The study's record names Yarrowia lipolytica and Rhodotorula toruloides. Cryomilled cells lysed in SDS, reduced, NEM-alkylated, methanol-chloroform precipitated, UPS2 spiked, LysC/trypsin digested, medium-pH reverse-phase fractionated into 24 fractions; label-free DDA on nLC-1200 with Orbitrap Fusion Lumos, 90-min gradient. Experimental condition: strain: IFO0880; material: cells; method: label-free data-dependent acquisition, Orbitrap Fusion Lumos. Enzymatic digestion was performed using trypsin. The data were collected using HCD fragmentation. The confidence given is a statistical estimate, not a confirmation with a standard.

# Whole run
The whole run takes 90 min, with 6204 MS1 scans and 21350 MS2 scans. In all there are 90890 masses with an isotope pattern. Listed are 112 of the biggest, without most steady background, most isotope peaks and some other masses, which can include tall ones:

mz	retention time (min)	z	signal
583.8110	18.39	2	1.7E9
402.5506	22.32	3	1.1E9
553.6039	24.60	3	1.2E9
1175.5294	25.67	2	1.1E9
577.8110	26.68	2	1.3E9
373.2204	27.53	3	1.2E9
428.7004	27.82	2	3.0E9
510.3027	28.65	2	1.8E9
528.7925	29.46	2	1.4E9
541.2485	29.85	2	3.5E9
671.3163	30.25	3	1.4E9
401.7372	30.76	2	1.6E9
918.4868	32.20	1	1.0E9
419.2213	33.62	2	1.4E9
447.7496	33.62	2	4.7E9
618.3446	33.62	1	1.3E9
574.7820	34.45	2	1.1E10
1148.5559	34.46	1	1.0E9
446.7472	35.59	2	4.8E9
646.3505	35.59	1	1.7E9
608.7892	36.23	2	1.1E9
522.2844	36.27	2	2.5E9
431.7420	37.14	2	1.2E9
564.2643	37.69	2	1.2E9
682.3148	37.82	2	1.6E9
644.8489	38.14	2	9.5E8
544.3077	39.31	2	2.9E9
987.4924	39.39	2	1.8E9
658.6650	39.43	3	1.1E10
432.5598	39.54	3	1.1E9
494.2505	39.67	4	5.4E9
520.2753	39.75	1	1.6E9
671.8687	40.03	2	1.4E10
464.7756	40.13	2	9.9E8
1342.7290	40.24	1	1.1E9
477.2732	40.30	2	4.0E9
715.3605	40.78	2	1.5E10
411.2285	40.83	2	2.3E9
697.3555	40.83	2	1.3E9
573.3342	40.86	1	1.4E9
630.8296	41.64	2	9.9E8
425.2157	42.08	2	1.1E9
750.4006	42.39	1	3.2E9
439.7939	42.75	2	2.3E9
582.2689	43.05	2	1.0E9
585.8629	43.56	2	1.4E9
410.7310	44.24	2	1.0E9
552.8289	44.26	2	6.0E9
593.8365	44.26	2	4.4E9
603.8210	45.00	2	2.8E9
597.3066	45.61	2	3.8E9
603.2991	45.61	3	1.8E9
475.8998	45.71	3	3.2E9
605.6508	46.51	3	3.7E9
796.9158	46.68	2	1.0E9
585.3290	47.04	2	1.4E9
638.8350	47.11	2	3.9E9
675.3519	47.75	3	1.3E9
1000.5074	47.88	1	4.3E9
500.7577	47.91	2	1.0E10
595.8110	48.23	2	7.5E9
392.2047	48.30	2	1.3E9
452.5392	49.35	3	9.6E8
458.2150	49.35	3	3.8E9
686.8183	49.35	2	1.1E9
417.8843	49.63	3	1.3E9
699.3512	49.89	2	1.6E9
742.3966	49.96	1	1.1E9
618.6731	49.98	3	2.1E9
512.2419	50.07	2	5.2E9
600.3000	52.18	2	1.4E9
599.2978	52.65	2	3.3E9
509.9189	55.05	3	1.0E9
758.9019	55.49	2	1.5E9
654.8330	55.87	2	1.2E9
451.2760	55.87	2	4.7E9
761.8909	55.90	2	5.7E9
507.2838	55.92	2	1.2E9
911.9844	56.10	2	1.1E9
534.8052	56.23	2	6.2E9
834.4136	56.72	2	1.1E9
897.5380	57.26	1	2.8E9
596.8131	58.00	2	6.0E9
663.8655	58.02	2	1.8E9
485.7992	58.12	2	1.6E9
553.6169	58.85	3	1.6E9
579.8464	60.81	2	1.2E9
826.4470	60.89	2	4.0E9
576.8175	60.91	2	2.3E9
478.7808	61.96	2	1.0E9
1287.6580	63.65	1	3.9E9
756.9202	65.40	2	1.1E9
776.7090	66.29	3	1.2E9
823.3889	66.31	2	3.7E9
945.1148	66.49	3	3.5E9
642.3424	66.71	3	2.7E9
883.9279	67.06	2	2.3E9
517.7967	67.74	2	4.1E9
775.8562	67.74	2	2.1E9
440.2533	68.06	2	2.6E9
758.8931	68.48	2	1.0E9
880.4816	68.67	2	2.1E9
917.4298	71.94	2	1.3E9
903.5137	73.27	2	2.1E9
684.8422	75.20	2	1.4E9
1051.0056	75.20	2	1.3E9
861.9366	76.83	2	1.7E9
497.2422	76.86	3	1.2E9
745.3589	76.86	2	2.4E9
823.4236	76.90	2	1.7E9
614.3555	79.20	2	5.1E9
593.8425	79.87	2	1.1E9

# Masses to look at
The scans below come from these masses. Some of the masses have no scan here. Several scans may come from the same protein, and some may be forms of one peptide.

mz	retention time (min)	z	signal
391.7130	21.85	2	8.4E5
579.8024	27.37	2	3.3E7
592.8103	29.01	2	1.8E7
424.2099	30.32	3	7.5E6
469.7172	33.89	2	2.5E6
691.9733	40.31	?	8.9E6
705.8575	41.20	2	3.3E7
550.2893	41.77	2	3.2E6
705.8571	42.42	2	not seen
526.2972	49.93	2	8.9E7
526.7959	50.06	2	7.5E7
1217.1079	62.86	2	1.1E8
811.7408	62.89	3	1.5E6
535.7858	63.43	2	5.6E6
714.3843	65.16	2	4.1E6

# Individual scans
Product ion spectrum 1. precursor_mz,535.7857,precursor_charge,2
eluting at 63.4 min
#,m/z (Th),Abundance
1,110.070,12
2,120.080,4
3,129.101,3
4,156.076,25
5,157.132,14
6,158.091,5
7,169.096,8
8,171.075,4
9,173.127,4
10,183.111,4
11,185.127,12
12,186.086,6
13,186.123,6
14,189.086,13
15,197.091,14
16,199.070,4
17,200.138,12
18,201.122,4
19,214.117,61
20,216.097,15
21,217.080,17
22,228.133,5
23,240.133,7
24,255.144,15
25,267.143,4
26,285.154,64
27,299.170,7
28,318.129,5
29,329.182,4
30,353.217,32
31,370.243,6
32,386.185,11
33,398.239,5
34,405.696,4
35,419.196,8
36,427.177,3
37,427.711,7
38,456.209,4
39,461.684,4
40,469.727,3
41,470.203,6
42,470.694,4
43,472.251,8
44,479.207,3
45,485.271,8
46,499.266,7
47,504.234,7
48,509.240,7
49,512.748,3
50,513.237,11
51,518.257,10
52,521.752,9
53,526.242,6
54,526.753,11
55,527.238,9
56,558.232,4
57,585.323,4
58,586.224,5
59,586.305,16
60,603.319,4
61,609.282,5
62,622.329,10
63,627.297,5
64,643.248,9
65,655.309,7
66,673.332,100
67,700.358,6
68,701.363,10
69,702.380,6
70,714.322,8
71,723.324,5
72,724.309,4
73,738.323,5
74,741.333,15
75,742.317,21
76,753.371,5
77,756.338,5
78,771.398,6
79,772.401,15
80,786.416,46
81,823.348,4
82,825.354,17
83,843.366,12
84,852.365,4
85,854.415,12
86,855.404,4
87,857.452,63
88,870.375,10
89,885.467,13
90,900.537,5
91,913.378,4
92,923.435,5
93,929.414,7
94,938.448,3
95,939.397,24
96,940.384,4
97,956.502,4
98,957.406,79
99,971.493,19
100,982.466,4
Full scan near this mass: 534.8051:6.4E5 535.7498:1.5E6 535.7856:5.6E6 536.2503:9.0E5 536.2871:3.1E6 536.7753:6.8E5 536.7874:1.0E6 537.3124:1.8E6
Call: VNALSSLMVH [99%]
Annotation: 110.07 is immonium H, 156.08 is y1, 157.13 is int AL-CO, 158.09 is int NA-CO, 173.13 is int LS-CO, 183.11 is int LS-H2O, 185.13 is int AL, 186.09 is int NA, 186.12 is a2, 197.09 is b2-NH3, 201.12 is int LS, 214.12 is b2, 255.14 is y2, 267.14 is b3-H2O, 285.15 is b3, 299.17 is int NAL, 370.24 is a4, 386.19 is y3, 398.24 is b4, 419.20 is int SSLM, 485.27 is b5, 499.27 is y4, 586.31 is y5, 673.33 is y6, 786.42 is y7, 857.45 is y8, 971.49 is y9

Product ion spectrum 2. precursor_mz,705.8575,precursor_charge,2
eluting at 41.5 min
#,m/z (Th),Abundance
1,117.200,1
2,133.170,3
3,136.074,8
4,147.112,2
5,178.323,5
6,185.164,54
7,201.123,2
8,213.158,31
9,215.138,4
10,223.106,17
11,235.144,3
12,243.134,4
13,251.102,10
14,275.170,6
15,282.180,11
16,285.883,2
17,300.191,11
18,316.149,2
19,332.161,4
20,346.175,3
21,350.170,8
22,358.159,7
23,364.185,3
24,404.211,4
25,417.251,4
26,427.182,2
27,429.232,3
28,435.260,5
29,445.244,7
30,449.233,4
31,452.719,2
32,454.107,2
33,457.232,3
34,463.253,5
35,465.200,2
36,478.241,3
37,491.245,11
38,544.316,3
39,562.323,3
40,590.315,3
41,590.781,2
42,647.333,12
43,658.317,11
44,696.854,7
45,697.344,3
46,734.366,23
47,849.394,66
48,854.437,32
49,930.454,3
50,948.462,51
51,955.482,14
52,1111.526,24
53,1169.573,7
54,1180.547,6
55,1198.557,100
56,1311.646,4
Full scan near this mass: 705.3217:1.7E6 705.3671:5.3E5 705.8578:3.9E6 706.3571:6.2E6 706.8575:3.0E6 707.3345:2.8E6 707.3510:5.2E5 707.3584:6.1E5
Call: VLSYVDSGVSEGAK [99%]
Annotation: 136.07 is immonium Y, 147.11 is y1, 185.16 is a2, 201.12 is y2-NH3, 213.16 is b2, 223.11 is int SY-CO, 251.10 is int SY, 275.17 is y3, 282.18 is b3-H2O, 300.19 is b3, 316.15 is int VSE, 332.16 is int SYV-H2O, 346.18 is int LSY-H2O, 350.17 is int SYV, 364.19 is int LSY, 404.21 is y4, 435.26 is a4, 445.24 is b4-H2O, 463.25 is b4, 465.20 is int SYVD, 491.25 is y5, 544.32 is b5-H2O, 562.32 is b5, 590.32 is y6, 590.78 is y12-H2O²⁺, 647.33 is y7, 696.85 is parent-H2O²⁺, 697.34 is parent-NH3²⁺, 734.37 is y8, 849.39 is y9, 930.45 is y10-H2O, 948.46 is y10, 1111.53 is y11, 1180.55 is y12-H2O, 1198.56 is y12, 1311.65 is y13

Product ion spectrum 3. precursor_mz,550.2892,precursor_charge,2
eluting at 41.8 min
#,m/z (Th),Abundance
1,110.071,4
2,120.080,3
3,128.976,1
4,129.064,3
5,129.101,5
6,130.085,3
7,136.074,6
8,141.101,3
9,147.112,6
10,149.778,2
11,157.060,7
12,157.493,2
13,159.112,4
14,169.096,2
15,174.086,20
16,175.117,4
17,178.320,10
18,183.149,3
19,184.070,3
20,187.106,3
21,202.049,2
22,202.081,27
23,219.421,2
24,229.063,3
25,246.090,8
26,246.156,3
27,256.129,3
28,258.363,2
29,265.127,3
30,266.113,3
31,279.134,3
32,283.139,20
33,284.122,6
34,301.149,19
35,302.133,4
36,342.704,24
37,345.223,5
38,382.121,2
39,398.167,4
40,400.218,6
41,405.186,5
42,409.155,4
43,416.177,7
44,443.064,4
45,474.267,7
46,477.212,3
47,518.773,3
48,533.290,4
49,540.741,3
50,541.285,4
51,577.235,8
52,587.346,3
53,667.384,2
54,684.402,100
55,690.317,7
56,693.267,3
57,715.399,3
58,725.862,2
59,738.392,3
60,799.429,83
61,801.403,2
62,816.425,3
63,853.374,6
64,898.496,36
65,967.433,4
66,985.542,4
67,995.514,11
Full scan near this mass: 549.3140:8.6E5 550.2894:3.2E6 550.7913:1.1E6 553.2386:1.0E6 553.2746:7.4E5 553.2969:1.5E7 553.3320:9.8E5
Call: NSVDPIEVAR [99%]
Annotation: 159.11 is int SV-CO, 169.10 is int SV-H2O, 174.09 is a2, 175.12 is y1, 184.07 is b2-H2O, 187.11 is int SV, 202.08 is b2, 246.16 is y2, 283.14 is b3-H2O, 284.12 is b3-NH3, 301.15 is b3, 302.13 is int SVD, 342.70 is y6²⁺, 345.22 is y3, 398.17 is b4-H2O, 400.22 is y7²⁺, 416.18 is b4, 474.27 is y4, 541.29 is parent-H2O²⁺, 587.35 is y5, 684.40 is y6, 799.43 is y7, 898.50 is y8

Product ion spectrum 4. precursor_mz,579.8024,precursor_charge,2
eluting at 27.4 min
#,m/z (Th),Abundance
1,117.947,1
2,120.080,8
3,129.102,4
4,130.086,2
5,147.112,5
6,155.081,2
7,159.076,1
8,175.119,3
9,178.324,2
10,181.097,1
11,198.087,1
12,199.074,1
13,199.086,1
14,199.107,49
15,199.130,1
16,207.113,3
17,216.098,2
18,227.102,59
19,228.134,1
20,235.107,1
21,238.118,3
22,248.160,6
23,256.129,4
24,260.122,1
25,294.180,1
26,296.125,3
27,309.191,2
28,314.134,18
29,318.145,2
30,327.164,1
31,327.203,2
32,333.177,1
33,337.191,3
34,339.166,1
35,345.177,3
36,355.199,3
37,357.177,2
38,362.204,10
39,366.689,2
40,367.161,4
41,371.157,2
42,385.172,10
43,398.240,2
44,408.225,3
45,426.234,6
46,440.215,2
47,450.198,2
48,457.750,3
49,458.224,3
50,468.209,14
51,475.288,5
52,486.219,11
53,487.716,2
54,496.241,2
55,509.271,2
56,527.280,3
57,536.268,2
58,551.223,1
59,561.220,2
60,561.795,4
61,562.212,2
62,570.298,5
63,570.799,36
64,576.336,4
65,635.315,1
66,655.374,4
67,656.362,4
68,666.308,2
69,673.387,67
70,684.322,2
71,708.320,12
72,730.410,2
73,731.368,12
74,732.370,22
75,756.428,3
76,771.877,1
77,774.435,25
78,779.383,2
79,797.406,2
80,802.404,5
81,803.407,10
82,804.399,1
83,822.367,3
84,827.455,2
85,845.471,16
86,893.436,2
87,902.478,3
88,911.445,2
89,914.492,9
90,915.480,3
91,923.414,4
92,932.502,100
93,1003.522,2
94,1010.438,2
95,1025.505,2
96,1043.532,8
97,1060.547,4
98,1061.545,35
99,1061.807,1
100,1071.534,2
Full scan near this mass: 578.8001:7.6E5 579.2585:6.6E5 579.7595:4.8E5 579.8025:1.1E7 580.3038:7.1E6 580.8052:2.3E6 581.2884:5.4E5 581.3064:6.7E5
Call: PESATPTLNTK [99%]
Annotation: 129.10 is y1-H2O, 130.09 is y1-NH3, 147.11 is y1, 159.08 is int SA, 198.09 is int NT-H2O, 199.11 is a2, 216.10 is int NT, 227.10 is b2, 228.13 is int LN, 248.16 is y2, 260.12 is int SAT, 296.13 is b3-H2O, 314.13 is b3, 345.18 is y3-NH3, 357.18 is a4, 362.20 is y3, 367.16 is b4-H2O, 385.17 is b4, 426.23 is int PTLN, 457.75 is y9-H2O²⁺, 458.22 is a5, 468.21 is b5-H2O, 475.29 is y4, 486.22 is b5, 527.28 is int PTLNT, 570.80 is parent-H2O²⁺, 576.34 is y5, 655.37 is y6-H2O, 656.36 is y6-NH3, 666.31 is b7-H2O, 673.39 is y6, 684.32 is b7, 756.43 is y7-H2O, 774.44 is y7, 797.41 is b8, 827.46 is y8-H2O, 845.47 is y8, 893.44 is b9-H2O, 911.45 is b9, 914.49 is y9-H2O, 915.48 is y9-NH3, 932.50 is y9, 1043.53 is y10-H2O, 1061.55 is y10

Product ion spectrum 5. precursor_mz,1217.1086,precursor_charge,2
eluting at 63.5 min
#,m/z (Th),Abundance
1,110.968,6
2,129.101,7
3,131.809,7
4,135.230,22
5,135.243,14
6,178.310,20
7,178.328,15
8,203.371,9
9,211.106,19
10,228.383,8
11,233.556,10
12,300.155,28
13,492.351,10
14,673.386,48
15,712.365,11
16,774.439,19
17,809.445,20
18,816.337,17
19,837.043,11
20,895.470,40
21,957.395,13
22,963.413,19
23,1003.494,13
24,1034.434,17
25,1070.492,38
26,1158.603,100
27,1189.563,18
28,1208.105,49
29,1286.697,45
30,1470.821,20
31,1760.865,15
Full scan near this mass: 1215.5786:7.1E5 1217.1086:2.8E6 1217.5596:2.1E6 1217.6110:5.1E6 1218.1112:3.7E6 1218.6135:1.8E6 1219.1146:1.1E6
Call: [Acetyl]-SVAQTDGDFAIKPESATPTLNTK [90%]
Annotation: 129.10 is y1-H2O, 211.11 is b2-H2O, 300.16 is b3, 673.39 is y6, 774.44 is y7, 809.45 is y15²⁺, 816.34 is b8, 895.47 is y17²⁺, 963.41 is b9, 1003.49 is y19²⁺, 1034.43 is b10, 1158.60 is y11, 1208.11 is parent-H2O²⁺, 1286.70 is y12, 1470.82 is y14

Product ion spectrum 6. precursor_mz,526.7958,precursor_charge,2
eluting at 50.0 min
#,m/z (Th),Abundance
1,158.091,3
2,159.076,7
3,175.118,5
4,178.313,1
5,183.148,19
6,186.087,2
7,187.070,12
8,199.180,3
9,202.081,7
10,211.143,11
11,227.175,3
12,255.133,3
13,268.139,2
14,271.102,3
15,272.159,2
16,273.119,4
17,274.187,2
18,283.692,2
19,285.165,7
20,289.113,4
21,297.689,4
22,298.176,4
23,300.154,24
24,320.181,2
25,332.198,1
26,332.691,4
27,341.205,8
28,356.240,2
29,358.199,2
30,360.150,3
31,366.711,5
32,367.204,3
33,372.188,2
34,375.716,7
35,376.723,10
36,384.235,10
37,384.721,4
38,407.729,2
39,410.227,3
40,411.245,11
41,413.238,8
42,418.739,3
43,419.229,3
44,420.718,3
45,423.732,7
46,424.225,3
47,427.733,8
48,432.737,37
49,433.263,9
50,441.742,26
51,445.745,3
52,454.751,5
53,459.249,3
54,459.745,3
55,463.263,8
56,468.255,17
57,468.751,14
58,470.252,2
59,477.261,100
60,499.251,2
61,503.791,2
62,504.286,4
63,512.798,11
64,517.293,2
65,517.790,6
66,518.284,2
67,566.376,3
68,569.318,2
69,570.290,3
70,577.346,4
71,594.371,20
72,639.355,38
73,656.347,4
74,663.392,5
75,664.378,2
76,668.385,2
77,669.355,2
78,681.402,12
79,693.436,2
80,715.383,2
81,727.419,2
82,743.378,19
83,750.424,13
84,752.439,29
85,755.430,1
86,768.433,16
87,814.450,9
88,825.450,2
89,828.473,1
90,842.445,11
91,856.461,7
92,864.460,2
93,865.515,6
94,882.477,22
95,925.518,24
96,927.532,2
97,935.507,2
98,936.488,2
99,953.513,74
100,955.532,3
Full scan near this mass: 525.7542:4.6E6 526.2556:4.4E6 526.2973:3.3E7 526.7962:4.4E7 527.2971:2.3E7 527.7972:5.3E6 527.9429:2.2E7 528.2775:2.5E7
Call: DALLLDHVR via the M+1 peak [90%]
Annotation: 158.09 is y1-NH3, 159.08 is a2, 175.12 is y1, 187.07 is b2, 272.16 is a3, 274.19 is y2, 300.15 is b3, 320.18 is y5²⁺, 376.72 is y6²⁺, 411.25 is y3, 413.24 is b4, 433.26 is y7²⁺, 517.29 is parent-H2O²⁺, 517.79 is parent-H2O²⁺ 13C, 639.36 is y5, 752.44 is y6, 865.52 is y7

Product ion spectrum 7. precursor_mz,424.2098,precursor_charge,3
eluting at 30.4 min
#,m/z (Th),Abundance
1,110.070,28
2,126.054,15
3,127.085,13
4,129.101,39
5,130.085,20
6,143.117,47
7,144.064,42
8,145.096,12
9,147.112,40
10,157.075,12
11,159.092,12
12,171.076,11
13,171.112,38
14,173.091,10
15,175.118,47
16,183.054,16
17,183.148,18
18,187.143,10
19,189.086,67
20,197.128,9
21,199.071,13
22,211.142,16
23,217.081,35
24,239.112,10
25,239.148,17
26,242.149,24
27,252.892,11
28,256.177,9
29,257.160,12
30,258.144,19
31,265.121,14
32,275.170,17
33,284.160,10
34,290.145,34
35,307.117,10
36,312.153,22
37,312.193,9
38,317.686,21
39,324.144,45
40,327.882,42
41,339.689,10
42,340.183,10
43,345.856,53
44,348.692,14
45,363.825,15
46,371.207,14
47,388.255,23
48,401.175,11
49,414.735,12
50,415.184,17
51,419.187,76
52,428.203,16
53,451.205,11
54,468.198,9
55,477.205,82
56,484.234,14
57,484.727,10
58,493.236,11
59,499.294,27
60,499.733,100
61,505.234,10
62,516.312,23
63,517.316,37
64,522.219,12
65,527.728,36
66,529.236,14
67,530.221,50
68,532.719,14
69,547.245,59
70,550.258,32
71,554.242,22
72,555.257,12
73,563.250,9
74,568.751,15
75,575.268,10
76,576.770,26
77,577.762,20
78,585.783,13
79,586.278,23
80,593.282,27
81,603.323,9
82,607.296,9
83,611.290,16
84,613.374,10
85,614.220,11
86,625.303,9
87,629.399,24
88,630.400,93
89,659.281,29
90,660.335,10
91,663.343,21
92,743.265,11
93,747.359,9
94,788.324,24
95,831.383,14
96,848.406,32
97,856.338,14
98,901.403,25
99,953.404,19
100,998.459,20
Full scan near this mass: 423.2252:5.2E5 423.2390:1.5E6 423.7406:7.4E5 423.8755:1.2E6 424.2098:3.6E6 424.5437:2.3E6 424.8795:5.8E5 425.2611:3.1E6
Call: VWHTSLQEDR [99%]
Annotation: 110.07 is immonium H, 159.09 is immonium W, 175.12 is y1, 265.12 is y4-H2O²⁺, 290.15 is y2, 401.18 is y3-H2O, 419.19 is y3, 484.23 is y8-H2O²⁺, 484.73 is y8-NH3²⁺, 493.24 is y8²⁺, 529.24 is y4-H2O, 530.22 is y4-NH3, 547.25 is y4, 577.76 is y9-NH3²⁺, 586.28 is y9²⁺, 593.28 is b5-H2O, 611.29 is b5, 747.36 is y6, 831.38 is y7-NH3, 848.41 is y7

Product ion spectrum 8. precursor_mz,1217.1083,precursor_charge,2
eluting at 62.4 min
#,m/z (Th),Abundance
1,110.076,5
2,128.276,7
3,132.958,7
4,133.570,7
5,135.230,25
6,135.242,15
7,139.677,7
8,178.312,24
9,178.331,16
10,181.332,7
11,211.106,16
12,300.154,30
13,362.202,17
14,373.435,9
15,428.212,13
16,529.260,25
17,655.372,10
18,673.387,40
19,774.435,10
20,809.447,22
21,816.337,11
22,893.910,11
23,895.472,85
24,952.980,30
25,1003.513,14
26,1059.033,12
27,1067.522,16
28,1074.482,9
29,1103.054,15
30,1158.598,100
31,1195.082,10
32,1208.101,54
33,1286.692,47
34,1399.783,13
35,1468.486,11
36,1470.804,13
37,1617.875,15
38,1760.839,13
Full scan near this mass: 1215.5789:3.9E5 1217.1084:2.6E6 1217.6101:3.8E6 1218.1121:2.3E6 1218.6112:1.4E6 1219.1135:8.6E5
The same precursor as scan 5. Recurring here: scan 5's y6, y7, y11, y12, y14, y15²⁺, y17²⁺ and y19²⁺.
Call: [Acetyl]-SVAQTDGDFAIKPESATPTLNTK [99%]
Annotation: 211.11 is b2-H2O, 300.15 is b3, 362.20 is y3, 428.21 is b4, 529.26 is b5, 655.37 is y6-H2O, 673.39 is y6, 774.44 is y7, 809.45 is y15²⁺, 816.34 is b8, 895.47 is y17²⁺, 952.98 is y18²⁺, 1003.51 is y19²⁺, 1059.03 is y20-NH3²⁺, 1067.52 is y20²⁺, 1103.05 is y21²⁺, 1158.60 is y11, 1208.10 is parent-H2O²⁺, 1286.69 is y12, 1399.78 is y13, 1470.80 is y14, 1617.88 is y15, 1760.84 is b17

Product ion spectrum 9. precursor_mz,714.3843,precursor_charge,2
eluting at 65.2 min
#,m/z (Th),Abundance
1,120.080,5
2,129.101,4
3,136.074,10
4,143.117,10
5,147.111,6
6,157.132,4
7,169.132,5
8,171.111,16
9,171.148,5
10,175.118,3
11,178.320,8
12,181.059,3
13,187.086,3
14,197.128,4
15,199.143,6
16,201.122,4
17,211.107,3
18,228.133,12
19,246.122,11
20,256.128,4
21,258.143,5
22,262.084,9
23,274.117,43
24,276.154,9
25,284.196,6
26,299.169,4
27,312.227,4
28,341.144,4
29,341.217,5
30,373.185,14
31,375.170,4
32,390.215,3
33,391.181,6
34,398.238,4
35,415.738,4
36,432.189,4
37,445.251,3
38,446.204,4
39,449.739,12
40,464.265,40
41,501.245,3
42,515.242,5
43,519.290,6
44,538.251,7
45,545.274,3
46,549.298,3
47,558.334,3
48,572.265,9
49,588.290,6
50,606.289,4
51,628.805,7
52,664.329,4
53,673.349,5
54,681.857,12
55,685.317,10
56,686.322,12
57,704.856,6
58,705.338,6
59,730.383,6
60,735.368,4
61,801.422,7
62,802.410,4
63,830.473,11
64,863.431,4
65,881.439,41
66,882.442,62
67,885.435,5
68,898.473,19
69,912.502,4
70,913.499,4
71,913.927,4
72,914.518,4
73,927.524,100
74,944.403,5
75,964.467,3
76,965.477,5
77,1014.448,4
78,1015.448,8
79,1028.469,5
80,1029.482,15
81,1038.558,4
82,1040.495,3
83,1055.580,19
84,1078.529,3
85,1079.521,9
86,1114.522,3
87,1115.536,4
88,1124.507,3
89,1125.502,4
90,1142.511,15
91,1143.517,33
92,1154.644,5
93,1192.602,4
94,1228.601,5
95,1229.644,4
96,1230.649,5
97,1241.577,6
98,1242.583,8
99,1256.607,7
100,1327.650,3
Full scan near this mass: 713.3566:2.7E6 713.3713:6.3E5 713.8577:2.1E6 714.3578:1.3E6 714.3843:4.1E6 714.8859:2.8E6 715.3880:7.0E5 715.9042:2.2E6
Call: SWVQPPLASSLSR [99%]
Annotation: 175.12 is y1, 246.12 is a2, 274.12 is b2, 373.19 is b3, 415.74 is y8²⁺, 464.27 is y9²⁺, 501.25 is b4, 519.29 is y10-H2O²⁺, 549.30 is y5, 830.47 is y8, 927.52 is y9, 1038.56 is y10-NH3, 1055.58 is y10, 1154.64 is y11

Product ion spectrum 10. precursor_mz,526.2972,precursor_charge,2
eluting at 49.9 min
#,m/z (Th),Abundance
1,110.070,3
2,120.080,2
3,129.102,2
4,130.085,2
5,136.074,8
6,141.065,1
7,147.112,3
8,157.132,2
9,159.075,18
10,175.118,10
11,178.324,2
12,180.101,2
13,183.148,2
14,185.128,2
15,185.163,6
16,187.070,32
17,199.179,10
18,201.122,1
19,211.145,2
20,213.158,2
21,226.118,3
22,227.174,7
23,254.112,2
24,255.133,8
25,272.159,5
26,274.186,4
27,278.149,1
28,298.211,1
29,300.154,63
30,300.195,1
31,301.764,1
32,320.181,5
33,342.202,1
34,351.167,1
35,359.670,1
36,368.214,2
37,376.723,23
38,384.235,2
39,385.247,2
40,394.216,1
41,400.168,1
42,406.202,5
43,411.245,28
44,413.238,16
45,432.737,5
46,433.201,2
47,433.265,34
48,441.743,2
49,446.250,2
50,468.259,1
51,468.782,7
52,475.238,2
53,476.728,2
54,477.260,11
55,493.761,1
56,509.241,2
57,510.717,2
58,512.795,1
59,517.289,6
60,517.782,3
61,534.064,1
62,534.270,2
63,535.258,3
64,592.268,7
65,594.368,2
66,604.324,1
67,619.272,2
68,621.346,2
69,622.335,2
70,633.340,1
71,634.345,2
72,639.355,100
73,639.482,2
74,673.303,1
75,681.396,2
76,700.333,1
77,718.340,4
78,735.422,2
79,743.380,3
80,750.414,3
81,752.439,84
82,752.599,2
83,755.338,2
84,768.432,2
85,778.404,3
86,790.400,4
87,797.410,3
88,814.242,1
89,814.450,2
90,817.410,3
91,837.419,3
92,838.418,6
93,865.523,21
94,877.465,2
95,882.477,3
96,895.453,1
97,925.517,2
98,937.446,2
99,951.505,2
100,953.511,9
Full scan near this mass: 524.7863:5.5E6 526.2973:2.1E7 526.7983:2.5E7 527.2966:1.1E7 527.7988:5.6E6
Call: DALLLDHVR [99%]
Annotation: 110.07 is immonium H, 157.13 is int AL-CO, 159.08 is a2, 175.12 is y1, 185.13 is int AL, 187.07 is b2, 199.18 is int LL-CO, 227.17 is int LL, 272.16 is a3, 274.19 is y2, 298.21 is int ALL, 300.15 is b3, 320.18 is y5²⁺, 342.20 is int LLD, 376.72 is y6²⁺, 394.22 is y3-NH3, 411.25 is y3, 413.24 is b4, 433.27 is y7²⁺, 468.78 is y8²⁺, 509.24 is y4-NH3, 517.29 is parent-H2O²⁺, 517.78 is parent-NH3²⁺, 621.35 is y5-H2O, 639.36 is y5, 750.41 is a7, 752.44 is y6, 778.40 is b7, 865.52 is y7

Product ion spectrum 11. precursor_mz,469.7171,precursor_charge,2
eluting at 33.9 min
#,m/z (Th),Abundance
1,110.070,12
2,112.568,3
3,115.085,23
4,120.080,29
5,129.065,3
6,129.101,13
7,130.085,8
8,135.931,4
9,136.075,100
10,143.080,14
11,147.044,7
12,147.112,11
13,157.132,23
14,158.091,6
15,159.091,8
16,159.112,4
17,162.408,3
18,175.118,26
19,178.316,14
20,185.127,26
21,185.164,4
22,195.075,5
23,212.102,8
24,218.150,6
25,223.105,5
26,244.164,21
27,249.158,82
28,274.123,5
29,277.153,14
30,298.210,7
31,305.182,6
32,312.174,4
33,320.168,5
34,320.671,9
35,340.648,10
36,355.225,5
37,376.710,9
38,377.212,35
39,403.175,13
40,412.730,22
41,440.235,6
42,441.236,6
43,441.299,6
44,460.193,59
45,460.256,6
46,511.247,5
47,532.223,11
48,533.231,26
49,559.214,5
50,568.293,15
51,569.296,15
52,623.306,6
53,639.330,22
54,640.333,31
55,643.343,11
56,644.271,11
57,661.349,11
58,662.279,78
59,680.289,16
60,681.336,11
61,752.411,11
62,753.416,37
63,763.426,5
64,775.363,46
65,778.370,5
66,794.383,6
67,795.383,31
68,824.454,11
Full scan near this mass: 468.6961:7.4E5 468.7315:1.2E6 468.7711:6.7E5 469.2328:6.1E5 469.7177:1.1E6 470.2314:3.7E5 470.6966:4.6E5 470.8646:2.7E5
Call: YLEC[Nethylmaleimide]SAK [99%]
Annotation: 129.10 is y1-H2O, 130.09 is y1-NH3, 136.08 is immonium Y, 147.11 is y1, 218.15 is y2, 249.16 is a2, 277.15 is b2, 305.18 is y3, 533.23 is y4, 644.27 is y5-H2O, 662.28 is y5, 775.36 is y6

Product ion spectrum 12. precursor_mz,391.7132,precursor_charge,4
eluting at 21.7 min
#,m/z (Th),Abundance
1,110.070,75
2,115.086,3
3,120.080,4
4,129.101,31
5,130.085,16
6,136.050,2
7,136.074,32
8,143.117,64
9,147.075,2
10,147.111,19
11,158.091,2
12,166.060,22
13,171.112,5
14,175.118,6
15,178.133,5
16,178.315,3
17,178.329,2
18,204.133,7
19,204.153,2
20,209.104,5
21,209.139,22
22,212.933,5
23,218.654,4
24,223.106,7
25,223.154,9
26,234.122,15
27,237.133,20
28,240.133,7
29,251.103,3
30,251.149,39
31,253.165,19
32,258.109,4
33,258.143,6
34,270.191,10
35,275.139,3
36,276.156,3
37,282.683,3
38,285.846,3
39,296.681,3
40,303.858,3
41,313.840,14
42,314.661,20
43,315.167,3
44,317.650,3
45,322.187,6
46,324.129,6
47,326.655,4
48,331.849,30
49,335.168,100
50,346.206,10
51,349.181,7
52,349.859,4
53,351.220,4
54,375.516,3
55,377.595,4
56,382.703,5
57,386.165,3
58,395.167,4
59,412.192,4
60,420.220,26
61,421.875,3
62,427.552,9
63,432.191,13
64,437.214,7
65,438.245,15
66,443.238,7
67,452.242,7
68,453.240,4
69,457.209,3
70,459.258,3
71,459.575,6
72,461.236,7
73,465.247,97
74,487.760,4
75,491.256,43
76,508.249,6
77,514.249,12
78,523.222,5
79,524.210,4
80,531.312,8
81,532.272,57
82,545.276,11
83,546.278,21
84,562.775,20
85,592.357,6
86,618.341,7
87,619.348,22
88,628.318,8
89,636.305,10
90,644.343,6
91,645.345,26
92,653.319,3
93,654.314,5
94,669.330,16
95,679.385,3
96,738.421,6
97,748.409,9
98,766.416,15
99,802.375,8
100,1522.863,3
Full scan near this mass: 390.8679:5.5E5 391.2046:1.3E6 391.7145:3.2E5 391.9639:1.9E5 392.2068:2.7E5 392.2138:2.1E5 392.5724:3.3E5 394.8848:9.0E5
Call: GILRPPQSSHAASSR [98%]
Annotation: 110.07 is immonium H, 143.12 is a2, 158.09 is y1-NH3, 171.11 is b2, 175.12 is y1, 314.66 is y6²⁺, 349.18 is y3, 375.52 is y11³⁺, 420.22 is y4, 427.55 is y12³⁺, 457.21 is y9-NH3²⁺, 465.25 is y13³⁺, 491.26 is y5, 514.25 is y10²⁺, 562.78 is y11²⁺, 628.32 is y6, 802.38 is y8

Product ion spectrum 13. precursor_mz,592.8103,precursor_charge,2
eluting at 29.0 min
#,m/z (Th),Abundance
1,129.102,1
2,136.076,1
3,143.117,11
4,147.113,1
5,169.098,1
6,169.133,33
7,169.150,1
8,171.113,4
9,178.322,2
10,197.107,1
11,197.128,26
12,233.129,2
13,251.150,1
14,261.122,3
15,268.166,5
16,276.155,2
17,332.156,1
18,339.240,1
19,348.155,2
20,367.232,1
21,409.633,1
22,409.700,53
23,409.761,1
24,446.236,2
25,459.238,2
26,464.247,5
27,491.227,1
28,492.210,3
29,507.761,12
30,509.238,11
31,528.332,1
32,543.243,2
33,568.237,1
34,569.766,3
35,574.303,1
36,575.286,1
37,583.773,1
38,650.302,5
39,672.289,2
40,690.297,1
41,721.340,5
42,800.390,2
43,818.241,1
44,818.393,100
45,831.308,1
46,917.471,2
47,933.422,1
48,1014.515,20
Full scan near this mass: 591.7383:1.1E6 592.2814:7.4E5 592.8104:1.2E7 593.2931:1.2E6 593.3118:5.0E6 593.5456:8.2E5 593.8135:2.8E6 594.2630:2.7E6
Call: AVPVPAGSTEEK [99%]
Annotation: 129.10 is y1-H2O, 143.12 is a2, 147.11 is y1, 169.10 is int PA, 169.13 is int VP-CO, 171.11 is b2, 197.13 is int VP, 268.17 is b3, 276.16 is y2, 339.24 is a4, 367.23 is b4, 409.70 is y8²⁺, 459.24 is y9²⁺, 507.76 is y10²⁺, 543.24 is int PAGSTE, 650.30 is y6, 721.34 is y7, 800.39 is y8-H2O, 818.39 is y8, 917.47 is y9, 1014.52 is y10

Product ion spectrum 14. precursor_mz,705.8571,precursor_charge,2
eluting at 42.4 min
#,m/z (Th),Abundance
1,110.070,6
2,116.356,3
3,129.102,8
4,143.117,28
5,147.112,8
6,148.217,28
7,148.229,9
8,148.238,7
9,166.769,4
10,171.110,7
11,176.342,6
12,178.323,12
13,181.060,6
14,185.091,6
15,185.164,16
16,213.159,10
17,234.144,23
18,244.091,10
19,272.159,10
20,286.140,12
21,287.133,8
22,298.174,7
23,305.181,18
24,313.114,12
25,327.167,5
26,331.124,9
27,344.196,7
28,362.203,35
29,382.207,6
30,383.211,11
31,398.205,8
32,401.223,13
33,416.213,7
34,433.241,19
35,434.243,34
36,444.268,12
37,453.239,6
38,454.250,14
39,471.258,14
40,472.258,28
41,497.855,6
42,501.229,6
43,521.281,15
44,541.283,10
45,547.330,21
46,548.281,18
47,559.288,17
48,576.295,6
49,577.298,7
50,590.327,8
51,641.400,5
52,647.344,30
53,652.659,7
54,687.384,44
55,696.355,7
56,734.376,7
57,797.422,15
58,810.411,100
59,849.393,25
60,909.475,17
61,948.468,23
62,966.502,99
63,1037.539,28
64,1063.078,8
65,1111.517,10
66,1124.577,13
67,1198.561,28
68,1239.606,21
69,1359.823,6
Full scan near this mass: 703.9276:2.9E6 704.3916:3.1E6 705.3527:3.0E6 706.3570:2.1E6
The same precursor as scan 2. Recurring here: that scan's b2, y1, y7, y8, y9, y10, y11 and y12.
Call: VLSYVDSGVSEGAK [90%]
Annotation: 129.10 is y1-H2O, 147.11 is y1, 185.16 is a2, 213.16 is b2, 647.34 is y7, 734.38 is y8, 849.39 is y9, 948.47 is y10, 1111.52 is y11, 1198.56 is y12
Probable second peptide in the scan: GIDSAGVYVNASTR (2+, m/z 705.35): 286.14 is b3, 501.23 is b6, 548.28 is y5, 810.41 is y7, 909.48 is y8, 966.50 is y9, 1037.54 is y10, 1124.58 is y11

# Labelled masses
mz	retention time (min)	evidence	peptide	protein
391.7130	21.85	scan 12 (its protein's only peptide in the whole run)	GILRPPQSSHAASSR	Phosducin domain-containing protein (A0A0K3C942) (rests on one peptide)
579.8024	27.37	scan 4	PESATPTLNTK	H/ACA ribonucleoprotein complex subunit CBF5 (A0A0K3CHP3)
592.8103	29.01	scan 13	AVPVPAGSTEEK	H/ACA ribonucleoprotein complex subunit CBF5 (A0A0K3CHP3)
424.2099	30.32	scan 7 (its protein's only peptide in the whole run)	VWHTSLQEDR	BY PROTMAP: gi|647403126|emb|CDR49284.1| RHTO0S25e00430g1_1 [Rhodosporidium toruloides] (A0A0K3CPU4) (rests on one peptide)
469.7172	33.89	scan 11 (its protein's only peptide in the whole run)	YLEC[Nethylmaleimide]SAK	Rho GTPase (A0A511K7A8) (rests on one peptide)
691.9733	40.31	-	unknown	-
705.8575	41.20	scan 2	VLSYVDSGVSEGAK	Aldehyde dehydrogenase, mitochondrial (A0A511KBM3)
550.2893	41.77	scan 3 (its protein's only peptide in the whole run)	NSVDPIEVAR	BY PROTMAP: gi|472581558|gb|EMS19286.1| vacuolar membrane protein [Rhodosporidium toruloides NP11] gi|647403092|emb|CDR49266.1| RHTO0S24e02168g1_1 [Rhodosporidium toruloides] (A0A0K3CHT6) (rests on one peptide)
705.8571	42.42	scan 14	VLSYVDSGVSEGAK	Aldehyde dehydrogenase, mitochondrial (A0A511KBM3)
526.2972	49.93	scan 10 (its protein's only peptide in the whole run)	DALLLDHVR	Pyridoxal phosphate-dependent transferase (A0A0K3CPL2) (rests on one peptide)
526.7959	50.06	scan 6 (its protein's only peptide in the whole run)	DALLLDHVR via the M+1 peak	Pyridoxal phosphate-dependent transferase (A0A0K3CPL2) (rests on one peptide)
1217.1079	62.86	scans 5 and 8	[Acetyl]-SVAQTDGDFAIKPESATPTLNTK	H/ACA ribonucleoprotein complex subunit CBF5 (A0A0K3CHP3)
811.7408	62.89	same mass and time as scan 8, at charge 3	[Acetyl]-SVAQTDGDFAIKPESATPTLNTK	H/ACA ribonucleoprotein complex subunit CBF5 (A0A0K3CHP3)
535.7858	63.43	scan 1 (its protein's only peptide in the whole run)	VNALSSLMVH	Zn(2)-C6 fungal-type domain-containing protein (A0A2T0A8V2) (rests on one peptide)
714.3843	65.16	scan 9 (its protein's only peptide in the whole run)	SWVQPPLASSLSR	Uncharacterized protein (A0A2T0A4V2) (rests on one peptide)

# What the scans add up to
- Scans 4, 5, 8 and 13: 3 peptides of H/ACA ribonucleoprotein complex subunit CBF5 (FGENESH: predicted gene_7.403, A0A0K3CHP3). These scans cover residues 2-24 and 426-437 of its 490 residues.